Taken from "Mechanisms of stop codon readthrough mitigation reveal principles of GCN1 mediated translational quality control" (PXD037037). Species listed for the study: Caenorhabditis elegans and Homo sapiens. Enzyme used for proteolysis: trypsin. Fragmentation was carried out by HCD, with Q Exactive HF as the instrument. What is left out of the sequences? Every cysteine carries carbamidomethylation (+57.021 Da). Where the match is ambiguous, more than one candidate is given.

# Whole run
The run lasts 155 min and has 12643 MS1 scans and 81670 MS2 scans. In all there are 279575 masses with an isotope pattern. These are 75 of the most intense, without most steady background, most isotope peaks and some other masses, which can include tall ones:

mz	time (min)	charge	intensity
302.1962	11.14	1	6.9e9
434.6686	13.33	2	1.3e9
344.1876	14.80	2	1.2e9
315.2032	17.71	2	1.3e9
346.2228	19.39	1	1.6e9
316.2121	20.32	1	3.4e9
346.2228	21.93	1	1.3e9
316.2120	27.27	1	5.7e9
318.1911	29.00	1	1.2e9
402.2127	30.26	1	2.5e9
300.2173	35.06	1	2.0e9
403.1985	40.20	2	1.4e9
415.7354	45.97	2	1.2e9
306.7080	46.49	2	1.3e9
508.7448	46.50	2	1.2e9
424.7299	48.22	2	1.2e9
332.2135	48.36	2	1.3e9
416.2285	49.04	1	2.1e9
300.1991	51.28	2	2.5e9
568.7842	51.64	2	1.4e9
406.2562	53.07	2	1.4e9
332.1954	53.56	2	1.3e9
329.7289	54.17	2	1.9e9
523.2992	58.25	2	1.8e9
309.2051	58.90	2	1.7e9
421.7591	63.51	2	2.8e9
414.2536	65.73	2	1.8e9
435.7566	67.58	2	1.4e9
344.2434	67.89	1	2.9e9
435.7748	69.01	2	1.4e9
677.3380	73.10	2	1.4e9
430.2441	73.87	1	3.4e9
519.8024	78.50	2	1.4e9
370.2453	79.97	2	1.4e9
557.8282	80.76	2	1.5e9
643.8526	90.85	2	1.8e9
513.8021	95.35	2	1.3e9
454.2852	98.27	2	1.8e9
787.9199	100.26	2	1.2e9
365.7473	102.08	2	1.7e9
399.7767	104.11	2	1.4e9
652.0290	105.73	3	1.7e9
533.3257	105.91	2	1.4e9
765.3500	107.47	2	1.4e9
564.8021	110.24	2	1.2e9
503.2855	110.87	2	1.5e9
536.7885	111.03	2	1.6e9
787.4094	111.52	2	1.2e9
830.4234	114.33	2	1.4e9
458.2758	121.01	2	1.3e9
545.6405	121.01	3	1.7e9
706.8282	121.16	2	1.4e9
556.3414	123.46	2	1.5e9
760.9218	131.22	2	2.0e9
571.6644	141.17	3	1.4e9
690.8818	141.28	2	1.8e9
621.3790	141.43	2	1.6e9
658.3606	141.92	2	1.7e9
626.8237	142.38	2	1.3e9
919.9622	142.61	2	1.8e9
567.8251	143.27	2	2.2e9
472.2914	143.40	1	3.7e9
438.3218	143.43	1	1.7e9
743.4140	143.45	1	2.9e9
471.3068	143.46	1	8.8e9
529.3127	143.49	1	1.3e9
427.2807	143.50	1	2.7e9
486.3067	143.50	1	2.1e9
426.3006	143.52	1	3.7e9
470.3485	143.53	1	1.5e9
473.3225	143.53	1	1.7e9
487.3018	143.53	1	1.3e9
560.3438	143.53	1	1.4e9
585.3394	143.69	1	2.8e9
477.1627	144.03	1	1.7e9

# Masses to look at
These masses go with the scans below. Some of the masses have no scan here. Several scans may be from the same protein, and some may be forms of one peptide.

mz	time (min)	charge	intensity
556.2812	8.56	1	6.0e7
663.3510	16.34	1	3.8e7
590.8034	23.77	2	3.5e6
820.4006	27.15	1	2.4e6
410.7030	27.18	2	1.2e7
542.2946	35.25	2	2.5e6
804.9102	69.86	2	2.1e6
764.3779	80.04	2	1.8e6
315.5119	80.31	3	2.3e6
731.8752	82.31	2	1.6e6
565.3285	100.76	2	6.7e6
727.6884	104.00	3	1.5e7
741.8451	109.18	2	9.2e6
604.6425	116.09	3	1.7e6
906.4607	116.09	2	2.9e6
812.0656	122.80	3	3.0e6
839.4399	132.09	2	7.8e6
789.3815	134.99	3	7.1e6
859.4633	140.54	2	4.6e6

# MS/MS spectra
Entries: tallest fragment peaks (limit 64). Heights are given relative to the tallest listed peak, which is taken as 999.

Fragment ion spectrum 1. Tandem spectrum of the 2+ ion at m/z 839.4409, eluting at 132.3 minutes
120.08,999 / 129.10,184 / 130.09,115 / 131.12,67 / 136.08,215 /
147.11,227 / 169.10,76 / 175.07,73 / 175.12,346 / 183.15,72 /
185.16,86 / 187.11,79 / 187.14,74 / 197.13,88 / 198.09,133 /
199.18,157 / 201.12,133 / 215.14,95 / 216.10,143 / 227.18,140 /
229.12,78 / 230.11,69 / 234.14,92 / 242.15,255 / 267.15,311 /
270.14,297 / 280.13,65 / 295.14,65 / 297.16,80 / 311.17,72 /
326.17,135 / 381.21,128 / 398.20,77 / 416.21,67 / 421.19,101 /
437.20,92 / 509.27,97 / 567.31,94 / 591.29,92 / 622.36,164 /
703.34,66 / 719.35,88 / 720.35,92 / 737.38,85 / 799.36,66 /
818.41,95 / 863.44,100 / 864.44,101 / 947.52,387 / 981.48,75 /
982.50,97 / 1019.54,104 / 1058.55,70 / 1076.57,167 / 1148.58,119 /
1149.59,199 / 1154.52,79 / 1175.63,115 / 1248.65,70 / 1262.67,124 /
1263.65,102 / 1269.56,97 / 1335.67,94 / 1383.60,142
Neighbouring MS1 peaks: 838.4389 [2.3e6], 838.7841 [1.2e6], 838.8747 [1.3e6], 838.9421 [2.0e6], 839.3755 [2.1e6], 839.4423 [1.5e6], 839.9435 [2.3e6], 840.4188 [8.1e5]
Top candidate: SSLQSVEPLDLQFSK
Assignment confidence: almost certain, 99%
Runners-up: none in contention
Explained peaks: y1 +K at 147.11; y2 +S at 234.14; y3 +F at 381.21; y4 +Q at 509.27; y5 +L at 622.36; y6 +D at 737.38; y8 +PL at 947.52; y9 +E at 1076.57; y10 +V at 1175.63; y11 +S at 1262.67; b2 +SS at 175.07; b4 +LQ at 416.21; y1-H2O at 129.10; y1-NH3 at 130.09; y6-NH3 at 720.35; y9-H2O at 1058.55; b3-H2O at 270.14; b4-H2O at 398.20; internal-VEP at 326.17; internal-PLDLQ at 567.31; immonium F at 120.08
Likely interfering peptide: FFNDGDYVQAVMDR/2 at m/z 838.87, with y1 at 175.12; b2 at 295.14; y3 at 421.19; y5 at 591.29; y6 at 719.35; y8 at 981.48

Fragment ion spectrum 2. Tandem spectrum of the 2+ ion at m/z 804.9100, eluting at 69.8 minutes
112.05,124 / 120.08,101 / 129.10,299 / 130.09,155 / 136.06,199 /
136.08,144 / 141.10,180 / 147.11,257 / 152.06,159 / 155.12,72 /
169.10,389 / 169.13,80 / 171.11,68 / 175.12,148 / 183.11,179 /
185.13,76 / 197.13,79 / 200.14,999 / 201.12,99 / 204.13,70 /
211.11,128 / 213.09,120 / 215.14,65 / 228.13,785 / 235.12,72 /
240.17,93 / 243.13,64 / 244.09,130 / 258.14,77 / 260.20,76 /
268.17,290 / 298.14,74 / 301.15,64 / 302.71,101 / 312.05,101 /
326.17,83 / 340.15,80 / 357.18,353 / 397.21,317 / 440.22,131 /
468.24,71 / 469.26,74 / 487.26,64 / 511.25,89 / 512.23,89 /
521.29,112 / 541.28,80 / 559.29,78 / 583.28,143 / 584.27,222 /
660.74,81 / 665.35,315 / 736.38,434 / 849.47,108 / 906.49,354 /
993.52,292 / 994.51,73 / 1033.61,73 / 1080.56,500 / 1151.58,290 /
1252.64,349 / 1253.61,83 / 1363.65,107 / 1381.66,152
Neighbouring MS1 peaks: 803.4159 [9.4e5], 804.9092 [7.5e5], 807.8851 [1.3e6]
Top candidate: NLETASSGIAGSSSSIK
Assignment confidence: almost certain, 99%
Runners-up: none in contention
Explained peaks: y1 +K at 147.11; y2 +I at 260.20; y5 +SSS at 521.29; y7 +GS at 665.35; y8 +A at 736.38; y9 +I at 849.47; y10 +G at 906.49; y11 +S at 993.52; y12 +S at 1080.56; y13 +A at 1151.58; y14 +T at 1252.64; b2 +NL at 228.13; b3 +E at 357.18; y1-H2O at 129.10; y1-NH3 at 130.09; b2-NH3 at 211.11; b3-NH3 at 340.15; b4-H2O at 440.22; b5-H2O at 511.25; b5-NH3 at 512.23; a2 at 200.14; internal-GI at 171.11; internal-SI-H2O at 183.11; internal-IA at 185.13; internal-SI at 201.12; internal-LE-CO at 215.14; internal-LE at 243.13; internal-SGI at 258.14

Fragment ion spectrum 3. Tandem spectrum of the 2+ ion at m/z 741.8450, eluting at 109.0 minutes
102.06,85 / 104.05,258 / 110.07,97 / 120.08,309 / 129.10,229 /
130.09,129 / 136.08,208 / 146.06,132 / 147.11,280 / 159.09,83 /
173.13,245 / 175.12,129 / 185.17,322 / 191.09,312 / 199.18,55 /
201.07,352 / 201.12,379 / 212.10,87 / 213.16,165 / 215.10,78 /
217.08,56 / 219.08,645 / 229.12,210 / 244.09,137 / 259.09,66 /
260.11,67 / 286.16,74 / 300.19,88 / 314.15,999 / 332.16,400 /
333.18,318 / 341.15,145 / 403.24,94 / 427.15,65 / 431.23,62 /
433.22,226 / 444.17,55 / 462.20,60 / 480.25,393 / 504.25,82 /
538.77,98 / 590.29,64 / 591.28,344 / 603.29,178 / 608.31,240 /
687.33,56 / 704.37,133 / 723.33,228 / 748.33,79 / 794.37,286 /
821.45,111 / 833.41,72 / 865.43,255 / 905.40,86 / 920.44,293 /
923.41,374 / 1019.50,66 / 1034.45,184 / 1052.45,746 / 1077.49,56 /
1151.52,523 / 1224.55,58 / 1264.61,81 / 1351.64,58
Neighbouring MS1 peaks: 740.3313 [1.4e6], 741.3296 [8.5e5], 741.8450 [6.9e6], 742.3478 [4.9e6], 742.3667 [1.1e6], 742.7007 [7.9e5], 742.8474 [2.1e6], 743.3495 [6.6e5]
Top candidate: MSIVEEADQFGEK
Assignment confidence: almost certain, 99%
Runners-up: none in contention
Explained peaks: y1 +K at 147.11; y3 +GE at 333.18; y4 +F at 480.25; y5 +Q at 608.31; y6 +D at 723.33; y7 +A at 794.37; y8 +E at 923.41; y9 +E at 1052.45; y10 +V at 1151.52; y11 +I at 1264.61; y12 +S at 1351.64; b2 +MS at 219.08; b3 +I at 332.16; b4 +V at 431.23; y1-H2O at 129.10; y1-NH3 at 130.09; y5-H2O at 590.29; y5-NH3 at 591.28; y8-H2O at 905.40; y9-H2O at 1034.45; b2-H2O at 201.07; b3-H2O at 314.15; a2 at 191.09; a4 at 403.24; internal-SI-CO at 173.13; internal-IV-CO at 185.17; internal-SI at 201.12; internal-IV at 213.16; internal-VE at 229.12; internal-DQ at 244.09; internal-EE at 259.09; internal-SIV at 300.19; internal-EADQ at 444.17; internal-ADQF at 462.20; immonium E at 102.06; immonium M at 104.05; immonium F at 120.08

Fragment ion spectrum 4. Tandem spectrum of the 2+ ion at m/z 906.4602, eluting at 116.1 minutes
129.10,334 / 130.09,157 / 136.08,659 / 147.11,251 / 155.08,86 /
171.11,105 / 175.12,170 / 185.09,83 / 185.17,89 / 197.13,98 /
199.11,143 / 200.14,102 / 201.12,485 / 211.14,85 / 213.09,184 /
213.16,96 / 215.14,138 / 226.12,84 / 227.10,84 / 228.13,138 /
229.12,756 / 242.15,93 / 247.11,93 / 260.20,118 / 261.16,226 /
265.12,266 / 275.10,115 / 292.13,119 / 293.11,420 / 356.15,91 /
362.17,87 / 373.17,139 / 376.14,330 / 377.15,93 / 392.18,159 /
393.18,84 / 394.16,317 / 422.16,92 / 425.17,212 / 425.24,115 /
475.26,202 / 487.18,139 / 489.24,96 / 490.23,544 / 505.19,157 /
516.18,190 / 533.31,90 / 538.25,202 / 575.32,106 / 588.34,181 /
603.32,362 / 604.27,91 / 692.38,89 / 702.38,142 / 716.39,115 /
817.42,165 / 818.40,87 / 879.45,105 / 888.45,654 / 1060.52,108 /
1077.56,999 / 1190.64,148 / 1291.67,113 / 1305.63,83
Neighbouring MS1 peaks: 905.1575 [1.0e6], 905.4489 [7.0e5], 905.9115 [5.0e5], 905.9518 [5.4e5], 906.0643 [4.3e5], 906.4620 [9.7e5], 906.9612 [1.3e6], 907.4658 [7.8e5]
Top candidate: VEYETLPTYQIVDNK
Assignment confidence: almost certain, 99%
Runners-up: none in contention
Explained peaks: y1 +K at 147.11; y2 +N at 261.16; y4 +VD at 475.26; y5 +I at 588.34; y6 +Q at 716.39; y7 +Y at 879.45; y9 +PT at 1077.56; y10 +L at 1190.64; b2 +VE at 229.12; b3 +Y at 392.18; y1-H2O at 129.10; y1-NH3 at 130.09; y9-NH3 at 1060.52; b5-H2O at 604.27; a2 at 201.12; internal-PTY at 362.17; internal-TYQ at 393.18; internal-YET at 394.16; internal-EYE at 422.16; internal-PTYQ at 490.23; internal-PTYQI at 603.32; internal-PTYQIV at 702.38; immonium Y at 136.08

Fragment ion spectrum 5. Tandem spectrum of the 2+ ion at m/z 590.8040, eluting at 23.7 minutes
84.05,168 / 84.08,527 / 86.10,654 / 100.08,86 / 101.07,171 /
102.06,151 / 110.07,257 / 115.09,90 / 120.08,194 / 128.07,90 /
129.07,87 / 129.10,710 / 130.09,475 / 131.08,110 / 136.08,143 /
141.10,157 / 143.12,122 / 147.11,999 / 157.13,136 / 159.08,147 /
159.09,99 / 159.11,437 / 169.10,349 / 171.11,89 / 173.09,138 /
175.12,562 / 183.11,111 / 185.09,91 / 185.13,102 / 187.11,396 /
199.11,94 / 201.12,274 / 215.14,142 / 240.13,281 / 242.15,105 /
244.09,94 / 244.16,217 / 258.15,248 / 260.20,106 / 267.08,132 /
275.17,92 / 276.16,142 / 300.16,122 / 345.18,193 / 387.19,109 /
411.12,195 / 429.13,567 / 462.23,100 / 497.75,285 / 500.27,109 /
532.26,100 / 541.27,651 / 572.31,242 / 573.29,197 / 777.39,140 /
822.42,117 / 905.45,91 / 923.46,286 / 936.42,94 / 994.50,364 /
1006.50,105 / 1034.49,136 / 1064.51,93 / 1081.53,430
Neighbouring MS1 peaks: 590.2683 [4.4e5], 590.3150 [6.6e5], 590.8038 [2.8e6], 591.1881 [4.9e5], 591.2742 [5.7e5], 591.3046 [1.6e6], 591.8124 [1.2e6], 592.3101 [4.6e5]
Top candidate: VSATFRDQEK
Assignment confidence: almost certain, 99%
Runners-up: none in contention
Explained peaks: y1 +K at 147.11; y2 +E at 276.16; y7 at 923.46; y8 +A at 994.50; y8++ at 497.75; y9 +S at 1081.53; y9++ at 541.27; b2 +VS at 187.11; b3 +A at 258.15; b7 at 777.39; b8 +Q at 905.45; b9 +E at 1034.49; y1-H2O at 129.10; y1-NH3 at 130.09; y3-NH3 at 387.19; y9-NH3 at 1064.51; y9-H2O++ at 532.26; b2-H2O at 169.10; b3-H2O at 240.13; a2 at 159.11; a9 at 1006.50; internal-SA-CO at 131.08; internal-SA at 159.08; internal-AT at 173.09; internal-DQ at 244.09; immonium E-H2O at 84.05; immonium K-NH3 at 84.08; immonium Q at 101.07; immonium E at 102.06; immonium F at 120.08

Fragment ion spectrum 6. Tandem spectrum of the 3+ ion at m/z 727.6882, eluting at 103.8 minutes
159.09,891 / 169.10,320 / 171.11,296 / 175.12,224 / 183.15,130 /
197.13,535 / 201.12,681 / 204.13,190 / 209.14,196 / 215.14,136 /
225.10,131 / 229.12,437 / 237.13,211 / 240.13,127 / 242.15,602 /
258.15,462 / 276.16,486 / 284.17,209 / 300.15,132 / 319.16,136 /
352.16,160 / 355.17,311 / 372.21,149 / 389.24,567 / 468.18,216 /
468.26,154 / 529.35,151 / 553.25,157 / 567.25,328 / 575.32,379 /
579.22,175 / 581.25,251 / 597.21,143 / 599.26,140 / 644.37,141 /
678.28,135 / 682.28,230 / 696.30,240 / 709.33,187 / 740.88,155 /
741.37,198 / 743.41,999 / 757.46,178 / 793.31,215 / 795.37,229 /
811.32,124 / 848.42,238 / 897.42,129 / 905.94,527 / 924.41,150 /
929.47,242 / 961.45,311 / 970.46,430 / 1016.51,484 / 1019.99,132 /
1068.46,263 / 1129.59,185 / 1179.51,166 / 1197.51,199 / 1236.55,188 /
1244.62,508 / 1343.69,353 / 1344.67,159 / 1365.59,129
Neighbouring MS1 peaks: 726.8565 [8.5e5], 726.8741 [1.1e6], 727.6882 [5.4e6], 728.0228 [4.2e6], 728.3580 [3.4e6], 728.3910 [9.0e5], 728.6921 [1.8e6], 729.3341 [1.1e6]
Top candidate: AAVEN[Deamidated]GASHVDISGEPAWIEK
Assignment confidence: almost certain, 98%
Runners-up: none in contention
Explained peaks: y2 +EK at 276.16; y3 +I at 389.24; y4 +W at 575.32; y6 +PA at 743.41; y6++ at 372.21; y8 +GE at 929.47; y9 +S at 1016.51; y10 +I at 1129.59; y11 +D at 1244.62; y12 +V at 1343.69; y13++ +H at 740.88; y16++ +GAS at 848.42; y17++ +N[Deamidated] at 905.94; y18++ +E at 970.46; y19++ +V at 1019.99; b3 +AAV at 242.15; y2-H2O at 258.15; y17-NH3++ at 897.42; y18-H2O++ at 961.45; b17-NH3++ at 795.37; internal-PA at 169.10; internal-AV at 171.11; internal-IS at 201.12; internal-HV-CO at 209.14; internal-SH at 225.10; internal-VE at 229.12; internal-HV at 237.13; internal-AVE at 300.15; internal-HVD at 352.16; internal-PAW at 355.17; immonium W at 159.09; y13++ isotope at 741.37

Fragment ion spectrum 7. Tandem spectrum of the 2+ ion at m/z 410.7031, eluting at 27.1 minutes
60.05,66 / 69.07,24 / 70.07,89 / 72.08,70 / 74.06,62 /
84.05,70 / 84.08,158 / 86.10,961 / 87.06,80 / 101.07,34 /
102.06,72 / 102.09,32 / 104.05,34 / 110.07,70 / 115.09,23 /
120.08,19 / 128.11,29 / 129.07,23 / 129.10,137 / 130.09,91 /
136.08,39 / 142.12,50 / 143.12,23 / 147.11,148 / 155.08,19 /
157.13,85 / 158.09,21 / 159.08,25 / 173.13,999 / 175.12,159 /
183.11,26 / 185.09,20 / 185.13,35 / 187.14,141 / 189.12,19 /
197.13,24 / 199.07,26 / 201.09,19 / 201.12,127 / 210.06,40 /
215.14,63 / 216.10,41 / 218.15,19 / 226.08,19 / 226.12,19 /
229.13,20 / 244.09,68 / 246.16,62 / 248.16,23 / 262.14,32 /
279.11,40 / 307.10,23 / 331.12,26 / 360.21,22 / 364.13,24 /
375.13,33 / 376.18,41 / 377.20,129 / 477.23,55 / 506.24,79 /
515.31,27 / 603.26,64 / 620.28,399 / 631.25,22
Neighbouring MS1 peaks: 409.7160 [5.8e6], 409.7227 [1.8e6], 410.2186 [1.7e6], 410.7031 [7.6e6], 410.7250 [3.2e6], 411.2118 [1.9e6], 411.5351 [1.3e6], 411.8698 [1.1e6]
Top candidate: SLNEMAR
Assignment confidence: highly likely, 90%
Runners-up: none in contention
Explained peaks: y1 +R at 175.12; y2 +A at 246.16; y3 +M at 377.20; y4 +E at 506.24; y5 +N at 620.28; b2 +SL at 201.12; y1-NH3 at 158.09; y2-NH3 at 229.13; y5-NH3 at 603.26; b2-H2O at 183.11; a1 at 60.05; a2 at 173.13; internal-NE-CO at 216.10; internal-NE-H2O at 226.08; internal-NE at 244.09; internal-NEM at 375.13; immonium E-H2O at 84.05; immonium L/I at 86.10; immonium N at 87.06; immonium E at 102.06; immonium M at 104.05

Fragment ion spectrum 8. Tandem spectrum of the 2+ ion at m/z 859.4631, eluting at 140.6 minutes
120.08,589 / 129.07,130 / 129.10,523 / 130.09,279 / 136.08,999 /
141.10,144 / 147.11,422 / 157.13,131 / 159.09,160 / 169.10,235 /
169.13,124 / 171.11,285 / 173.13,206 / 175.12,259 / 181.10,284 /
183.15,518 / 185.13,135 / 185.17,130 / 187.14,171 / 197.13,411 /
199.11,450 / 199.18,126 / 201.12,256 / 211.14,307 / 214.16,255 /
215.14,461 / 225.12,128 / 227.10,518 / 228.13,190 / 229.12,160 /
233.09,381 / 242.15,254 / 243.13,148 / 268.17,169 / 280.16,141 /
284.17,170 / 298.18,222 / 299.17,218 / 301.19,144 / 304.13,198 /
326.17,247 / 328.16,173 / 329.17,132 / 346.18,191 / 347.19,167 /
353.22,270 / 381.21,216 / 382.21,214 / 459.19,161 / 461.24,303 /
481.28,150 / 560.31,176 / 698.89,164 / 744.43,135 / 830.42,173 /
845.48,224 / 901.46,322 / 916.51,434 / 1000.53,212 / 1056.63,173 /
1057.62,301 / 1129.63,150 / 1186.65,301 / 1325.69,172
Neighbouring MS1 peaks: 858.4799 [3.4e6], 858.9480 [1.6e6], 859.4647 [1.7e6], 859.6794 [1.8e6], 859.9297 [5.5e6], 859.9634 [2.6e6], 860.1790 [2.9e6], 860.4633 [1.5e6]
Top candidate: YSAPLGNVATALVNAEK
Assignment confidence: almost certain, 99%
Runners-up: none in contention
Explained peaks: y1 +K at 147.11; y4 +NAE at 461.24; y5 +V at 560.31; y7 +AL at 744.43; y8 +T at 845.48; y9 +A at 916.51; y11 +NV at 1129.63; y12 +G at 1186.65; y14++ +PL at 698.89; y1-H2O at 129.10; y1-NH3 at 130.09; b2-H2O at 233.09; b3-H2O at 304.13; internal-PLG at 268.17; internal-PLGN at 382.21; internal-PLGNV at 481.28; immonium Y at 136.08

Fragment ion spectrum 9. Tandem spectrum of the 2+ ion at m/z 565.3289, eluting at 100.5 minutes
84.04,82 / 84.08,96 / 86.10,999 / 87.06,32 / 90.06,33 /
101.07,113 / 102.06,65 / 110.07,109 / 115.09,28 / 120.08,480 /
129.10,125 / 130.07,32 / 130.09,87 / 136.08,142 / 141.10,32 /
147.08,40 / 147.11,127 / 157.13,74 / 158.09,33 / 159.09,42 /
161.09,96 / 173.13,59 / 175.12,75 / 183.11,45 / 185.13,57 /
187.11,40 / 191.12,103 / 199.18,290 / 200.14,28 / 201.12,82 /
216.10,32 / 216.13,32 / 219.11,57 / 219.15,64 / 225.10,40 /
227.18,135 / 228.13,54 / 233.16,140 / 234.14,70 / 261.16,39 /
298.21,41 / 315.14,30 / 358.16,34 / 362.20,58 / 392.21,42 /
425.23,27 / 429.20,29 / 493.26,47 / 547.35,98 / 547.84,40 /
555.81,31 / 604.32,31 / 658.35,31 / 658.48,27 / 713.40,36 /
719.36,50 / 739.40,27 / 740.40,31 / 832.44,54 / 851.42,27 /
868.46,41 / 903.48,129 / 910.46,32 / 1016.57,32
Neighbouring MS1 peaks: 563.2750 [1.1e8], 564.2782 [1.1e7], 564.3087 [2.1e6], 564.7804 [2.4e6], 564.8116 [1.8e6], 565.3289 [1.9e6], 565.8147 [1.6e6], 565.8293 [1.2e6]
Top candidate: ILAIDELSQK
Assignment confidence: highly likely, 95%
Runners-up: none in contention
Explained peaks: y1 +K at 147.11; y3 +SQ at 362.20; y5 +EL at 604.32; y6 +D at 719.36; y7 +I at 832.44; y8 +A at 903.48; y9 +L at 1016.57; b2 +IL at 227.18; b3 +A at 298.21; y1-H2O at 129.10; y1-NH3 at 130.09; a2 at 199.18; internal-IDE at 358.16; internal-AIDE at 429.20; immonium E-H2O at 84.04; immonium K-NH3 at 84.08; immonium L/I at 86.10; immonium Q at 101.07; immonium E at 102.06

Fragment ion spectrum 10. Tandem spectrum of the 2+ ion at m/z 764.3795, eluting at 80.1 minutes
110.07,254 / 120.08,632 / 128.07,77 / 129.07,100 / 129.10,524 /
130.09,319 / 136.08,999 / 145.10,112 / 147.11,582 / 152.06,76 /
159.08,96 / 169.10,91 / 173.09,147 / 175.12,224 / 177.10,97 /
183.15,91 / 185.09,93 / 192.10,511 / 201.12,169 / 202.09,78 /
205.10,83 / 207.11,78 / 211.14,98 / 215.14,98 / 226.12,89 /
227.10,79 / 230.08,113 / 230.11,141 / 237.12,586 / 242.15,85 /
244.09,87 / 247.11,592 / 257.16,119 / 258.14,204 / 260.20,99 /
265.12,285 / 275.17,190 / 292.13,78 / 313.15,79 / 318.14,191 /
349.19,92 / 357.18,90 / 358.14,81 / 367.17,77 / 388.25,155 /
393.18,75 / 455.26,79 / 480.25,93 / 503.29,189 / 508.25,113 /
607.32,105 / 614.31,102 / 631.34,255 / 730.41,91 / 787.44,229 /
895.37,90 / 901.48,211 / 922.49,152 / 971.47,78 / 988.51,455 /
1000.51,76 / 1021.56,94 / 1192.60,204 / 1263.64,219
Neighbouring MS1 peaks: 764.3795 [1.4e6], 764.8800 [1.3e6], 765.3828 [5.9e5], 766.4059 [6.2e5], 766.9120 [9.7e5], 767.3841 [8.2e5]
Top candidate: YTAGFSNGVQDLQK
Assignment confidence: almost certain, 99%
Runners-up: none in contention
Explained peaks: y1 +K at 147.11; y2 +Q at 275.17; y3 +L at 388.25; y4 +D at 503.29; y5 +Q at 631.34; y6 +V at 730.41; y7 +G at 787.44; y8 +N at 901.48; y9 +S at 988.51; y11 +GF at 1192.60; y12 +A at 1263.64; b2 +YT at 265.12; b4 +AG at 393.18; y1-H2O at 129.10; y1-NH3 at 130.09; y2-H2O at 257.16; y2-NH3 at 258.14; y5-NH3 at 614.31; b2-H2O at 247.11; b3-H2O at 318.14; a2 at 237.12; internal-AG at 129.07; internal-TA-CO at 145.10; internal-TA at 173.09; internal-GF-CO at 177.10; internal-GF at 205.10; internal-TAG at 230.11; internal-LQ at 242.15; internal-QD at 244.09; internal-GFS at 292.13; internal-QDL at 357.18; immonium F at 120.08; immonium Y at 136.08

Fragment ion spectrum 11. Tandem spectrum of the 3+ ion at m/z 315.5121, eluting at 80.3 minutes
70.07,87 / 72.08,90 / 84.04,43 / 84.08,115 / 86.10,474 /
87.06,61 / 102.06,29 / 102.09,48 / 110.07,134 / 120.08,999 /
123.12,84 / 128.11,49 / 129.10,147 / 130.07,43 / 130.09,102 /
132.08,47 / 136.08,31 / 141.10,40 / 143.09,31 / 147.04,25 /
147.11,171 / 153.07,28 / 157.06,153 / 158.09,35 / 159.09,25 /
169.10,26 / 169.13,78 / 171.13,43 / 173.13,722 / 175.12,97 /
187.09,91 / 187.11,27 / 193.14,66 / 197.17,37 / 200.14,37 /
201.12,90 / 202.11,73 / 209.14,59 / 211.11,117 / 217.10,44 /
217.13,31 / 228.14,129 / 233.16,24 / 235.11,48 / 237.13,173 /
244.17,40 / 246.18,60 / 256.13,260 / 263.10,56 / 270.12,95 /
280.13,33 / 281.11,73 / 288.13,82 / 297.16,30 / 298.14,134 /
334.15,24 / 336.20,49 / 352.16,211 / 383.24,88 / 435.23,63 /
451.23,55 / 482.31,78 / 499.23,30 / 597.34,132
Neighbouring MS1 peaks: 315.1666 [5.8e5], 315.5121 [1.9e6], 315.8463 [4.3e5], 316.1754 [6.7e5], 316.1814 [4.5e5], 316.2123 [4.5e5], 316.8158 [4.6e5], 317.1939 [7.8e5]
Top candidate: SLFDVHVK
Assignment confidence: highly likely, 95%
Runners-up: none in contention
Explained peaks: y1 +K at 147.11; y2 +V at 246.18; y3 +H at 383.24; y4 +V at 482.31; y5 +D at 597.34; b2 +SL at 201.12; y1-H2O at 129.10; y1-NH3 at 130.09; a2 at 173.13; internal-VH-CO at 209.14; internal-FD-CO at 235.11; internal-VH at 237.13; internal-FD at 263.10; internal-VHV at 336.20; internal-DVH at 352.16; internal-DVHV at 451.23; internal-FDVH at 499.23; immonium V at 72.08; immonium K-NH3 at 84.08; immonium L/I at 86.10; immonium H at 110.07; immonium F at 120.08

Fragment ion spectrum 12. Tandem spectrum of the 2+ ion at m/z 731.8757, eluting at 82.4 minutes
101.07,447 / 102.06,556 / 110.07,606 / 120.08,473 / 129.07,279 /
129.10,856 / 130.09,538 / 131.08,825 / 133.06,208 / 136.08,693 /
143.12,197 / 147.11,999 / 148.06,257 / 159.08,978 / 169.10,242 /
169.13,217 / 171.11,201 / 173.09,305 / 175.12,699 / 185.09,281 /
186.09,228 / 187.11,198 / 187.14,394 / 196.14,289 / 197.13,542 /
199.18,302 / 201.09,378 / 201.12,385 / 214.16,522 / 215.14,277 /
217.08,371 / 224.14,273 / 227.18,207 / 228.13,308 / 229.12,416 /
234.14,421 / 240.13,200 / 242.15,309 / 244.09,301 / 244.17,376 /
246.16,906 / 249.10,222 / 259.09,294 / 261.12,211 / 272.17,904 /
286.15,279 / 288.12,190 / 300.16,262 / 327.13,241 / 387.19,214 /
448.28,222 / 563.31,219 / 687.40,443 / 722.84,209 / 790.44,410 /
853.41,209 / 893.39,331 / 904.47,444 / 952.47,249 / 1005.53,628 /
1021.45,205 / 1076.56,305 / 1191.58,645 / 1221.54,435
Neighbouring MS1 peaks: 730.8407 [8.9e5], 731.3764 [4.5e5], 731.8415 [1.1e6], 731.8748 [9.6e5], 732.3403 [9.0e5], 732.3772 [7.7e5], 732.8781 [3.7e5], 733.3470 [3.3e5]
Top candidate: SAIDATNGGLDTLSK
Assignment confidence: almost certain, 99%
Runners-up: none in contention
Explained peaks: y1 +K at 147.11; y2 +S at 234.14; y4 +TL at 448.28; y5 +D at 563.31; y8 +GGL at 790.44; y9 +N at 904.47; y10 +T at 1005.53; y11 +A at 1076.56; y12 +D at 1191.58; b2 +SA at 159.08; b4 +ID at 387.19; y1-H2O at 129.10; y1-NH3 at 130.09; a2 at 131.08; a3 at 244.17; internal-GGL at 228.13; internal-DAT at 288.12; internal-AID at 300.16

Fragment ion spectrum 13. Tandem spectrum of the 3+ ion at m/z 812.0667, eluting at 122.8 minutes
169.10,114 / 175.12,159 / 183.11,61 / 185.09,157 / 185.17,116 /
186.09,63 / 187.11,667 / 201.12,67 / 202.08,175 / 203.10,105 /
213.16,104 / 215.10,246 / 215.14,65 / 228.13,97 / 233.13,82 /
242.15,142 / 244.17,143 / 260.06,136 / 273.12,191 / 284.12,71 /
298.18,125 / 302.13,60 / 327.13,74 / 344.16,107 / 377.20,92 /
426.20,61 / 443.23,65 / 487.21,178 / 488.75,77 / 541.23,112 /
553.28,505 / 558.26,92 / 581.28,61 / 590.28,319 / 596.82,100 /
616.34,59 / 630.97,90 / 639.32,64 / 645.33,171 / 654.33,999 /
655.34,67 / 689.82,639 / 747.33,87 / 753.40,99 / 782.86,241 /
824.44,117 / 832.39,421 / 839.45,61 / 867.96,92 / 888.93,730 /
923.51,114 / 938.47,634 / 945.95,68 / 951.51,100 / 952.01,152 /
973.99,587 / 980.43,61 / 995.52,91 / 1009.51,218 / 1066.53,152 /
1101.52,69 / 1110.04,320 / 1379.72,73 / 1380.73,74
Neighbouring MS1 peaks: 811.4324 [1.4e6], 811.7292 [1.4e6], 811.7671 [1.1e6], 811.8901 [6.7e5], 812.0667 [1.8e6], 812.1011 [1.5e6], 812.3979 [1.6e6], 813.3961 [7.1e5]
Top candidate: DVSNAAVIVADSADERSLNEMAR isolated at M+1
Assignment confidence: almost certain, 99%
Runners-up: none in contention
Explained peaks: y1 +R at 175.12; y3 +MA at 377.20; y8++ at 488.75; y9++ +E at 553.28; y12++ +SAD at 689.82; y13++ +D at 747.33; y14++ +A at 782.86; y15++ +V at 832.39; y16++ +I at 888.93; y17++ +V at 938.47; y18++ +A at 973.99; y19++ +A at 1009.51; y20++ +N at 1066.53; y21++ +S at 1110.04; b2 +DV at 215.10; b3 +S at 302.13; b5 +NA at 487.21; b6 +A at 558.26; y21-NH3++ at 1101.52; b3-H2O at 284.12; b6-NH3 at 541.23; a2 at 187.11; internal-SL-H2O at 183.11; internal-VI-CO at 185.17; internal-NA at 186.09; internal-SL at 201.12; internal-SN at 202.08; internal-VI at 213.16; internal-LN at 228.13; internal-AAV at 242.15; internal-SNA at 273.12; internal-SNAA at 344.16

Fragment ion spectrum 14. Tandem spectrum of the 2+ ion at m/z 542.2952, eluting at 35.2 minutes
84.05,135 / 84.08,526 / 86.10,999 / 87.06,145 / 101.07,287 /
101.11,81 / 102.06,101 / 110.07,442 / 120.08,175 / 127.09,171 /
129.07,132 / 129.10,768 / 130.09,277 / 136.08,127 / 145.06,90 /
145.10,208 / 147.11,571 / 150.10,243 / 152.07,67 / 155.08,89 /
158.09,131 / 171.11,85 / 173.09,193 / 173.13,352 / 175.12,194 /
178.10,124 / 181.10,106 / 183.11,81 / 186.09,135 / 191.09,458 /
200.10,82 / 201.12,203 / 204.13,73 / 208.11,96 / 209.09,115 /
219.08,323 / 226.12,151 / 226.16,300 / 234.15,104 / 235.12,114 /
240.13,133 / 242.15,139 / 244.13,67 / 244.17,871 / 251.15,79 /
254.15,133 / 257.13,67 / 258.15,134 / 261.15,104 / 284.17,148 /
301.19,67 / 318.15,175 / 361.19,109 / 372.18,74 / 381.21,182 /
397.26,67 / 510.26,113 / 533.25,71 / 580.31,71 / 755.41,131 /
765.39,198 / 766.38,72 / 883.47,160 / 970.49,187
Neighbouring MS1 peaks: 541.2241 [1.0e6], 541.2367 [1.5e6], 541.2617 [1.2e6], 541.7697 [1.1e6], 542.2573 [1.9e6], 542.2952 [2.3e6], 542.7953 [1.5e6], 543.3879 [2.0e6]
Top candidate: ISGAGSVDLHK
Assignment confidence: almost certain, 99%
Runners-up: none in contention
Explained peaks: y1 +K at 147.11; y2 +H at 284.17; y3 +L at 397.26; y7 at 755.41; y9 +GA at 883.47; y10 +S at 970.49; b2 +IS at 201.12; b3 +G at 258.15; y1-H2O at 129.10; y1-NH3 at 130.09; b2-H2O at 183.11; b3-H2O at 240.13; a2 at 173.13; internal-GAG at 186.09; internal-GSV-H2O at 226.12; internal-GSV at 244.13; immonium K-NH3 at 84.08; immonium L/I at 86.10; immonium K at 101.11; immonium H at 110.07
Likely interfering peptide: M[Oxidation]AVANAQFSK/2 at m/z 541.77, with b2 at 219.08; y2 at 234.15; b3 at 318.15; y3 at 381.21; y5 at 580.31; y7 at 765.39

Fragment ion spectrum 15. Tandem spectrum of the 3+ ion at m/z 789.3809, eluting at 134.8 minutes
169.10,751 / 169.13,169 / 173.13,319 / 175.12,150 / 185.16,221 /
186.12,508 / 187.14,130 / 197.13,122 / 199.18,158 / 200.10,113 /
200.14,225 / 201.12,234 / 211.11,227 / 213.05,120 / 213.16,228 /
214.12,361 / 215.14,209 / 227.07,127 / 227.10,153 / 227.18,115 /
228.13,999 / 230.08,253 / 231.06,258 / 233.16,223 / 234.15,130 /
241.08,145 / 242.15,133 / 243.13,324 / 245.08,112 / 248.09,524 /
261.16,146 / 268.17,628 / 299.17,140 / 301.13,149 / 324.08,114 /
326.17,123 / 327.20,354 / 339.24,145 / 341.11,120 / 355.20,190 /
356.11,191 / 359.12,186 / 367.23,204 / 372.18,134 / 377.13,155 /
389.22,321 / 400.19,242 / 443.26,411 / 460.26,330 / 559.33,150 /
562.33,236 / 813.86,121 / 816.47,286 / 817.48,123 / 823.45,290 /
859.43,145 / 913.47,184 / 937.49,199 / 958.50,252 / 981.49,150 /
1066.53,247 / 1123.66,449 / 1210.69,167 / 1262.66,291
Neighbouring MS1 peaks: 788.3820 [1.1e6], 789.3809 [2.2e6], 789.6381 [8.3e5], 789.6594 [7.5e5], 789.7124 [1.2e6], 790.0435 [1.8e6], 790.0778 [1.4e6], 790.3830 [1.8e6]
Top candidate: VQVWNITDALNYTHGM[Oxidation]SGESK
Assignment confidence: about even, 60%
Runners-up: none of these, about even, 40%
Explained peaks: y2 +SK at 234.15; y15++ at 813.86; b2 +VQ at 228.13; b3 +V at 327.20; b2-NH3 at 211.11; b7-H2O at 823.45; a2 at 200.14

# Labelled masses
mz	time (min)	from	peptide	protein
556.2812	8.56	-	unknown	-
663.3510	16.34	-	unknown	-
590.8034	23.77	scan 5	VSATFRDQEK	pygl-1
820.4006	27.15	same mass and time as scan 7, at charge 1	SLNEMAR	ldp-1
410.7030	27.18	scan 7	SLNEMAR	ldp-1
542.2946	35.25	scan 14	ISGAGSVDLHK	Domain of unknown function WSN domain-containing protein (U4PFG4)
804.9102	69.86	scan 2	NLETASSGIAGSSSSIK	Domain of unknown function WSN domain-containing protein (U4PFG4)
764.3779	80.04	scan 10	YTAGFSNGVQDLQK	Domain of unknown function WSN domain-containing protein (U4PFG4)
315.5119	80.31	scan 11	SLFDVHVK	pygl-1
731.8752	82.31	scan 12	SAIDATNGGLDTLSK	Domain of unknown function WSN domain-containing protein (U4PFG4)
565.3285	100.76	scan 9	ILAIDELSQK	Domain of unknown function WSN domain-containing protein (U4PFG4)
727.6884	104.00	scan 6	AAVEN[Deamidated]GASHVDISGEPAWIEK	ldp-1
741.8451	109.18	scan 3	MSIVEEADQFGEK	pygl-1
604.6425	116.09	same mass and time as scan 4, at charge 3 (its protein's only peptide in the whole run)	VEYETLPTYQIVDNK	nspg-10 (rests on one peptide)
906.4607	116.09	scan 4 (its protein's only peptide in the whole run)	VEYETLPTYQIVDNK	nspg-10 (rests on one peptide)
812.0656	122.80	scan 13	DVSNAAVIVADSADERSLNEMAR isolated at M+1	ldp-1
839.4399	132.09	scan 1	SSLQSVEPLDLQFSK	Domain of unknown function WSN domain-containing protein (U4PFG4)
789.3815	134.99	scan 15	VQVWNITDALNYTHGM[Oxidation]SGESK (uncertain)	grwd-1, if the peptide is right
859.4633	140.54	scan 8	YSAPLGNVATALVNAEK	a variant or close relative of Domain of unknown function WSN domain-containing protein (U4PFG4)

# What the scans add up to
- Scans 1, 2, 8, 9, 10, 12 and 14: 7 peptides of Domain of unknown function WSN domain-containing protein (CELE_M70.1, U4PFG4) or of its close relatives.
- Scans 3, 5 and 11: 3 peptides of Alpha-1,4 glucan phosphorylase (pygl-1, Q9N5U1). These scans cover residues 463-475, 599-606 and 825-834 of its 882 residues.
- Scans 6, 7 and 13: 3 peptides of Lipid droplet localized protein (ldp-1, Q9GZE9). These scans cover residues 58-80 and 102-122 of its 426 residues.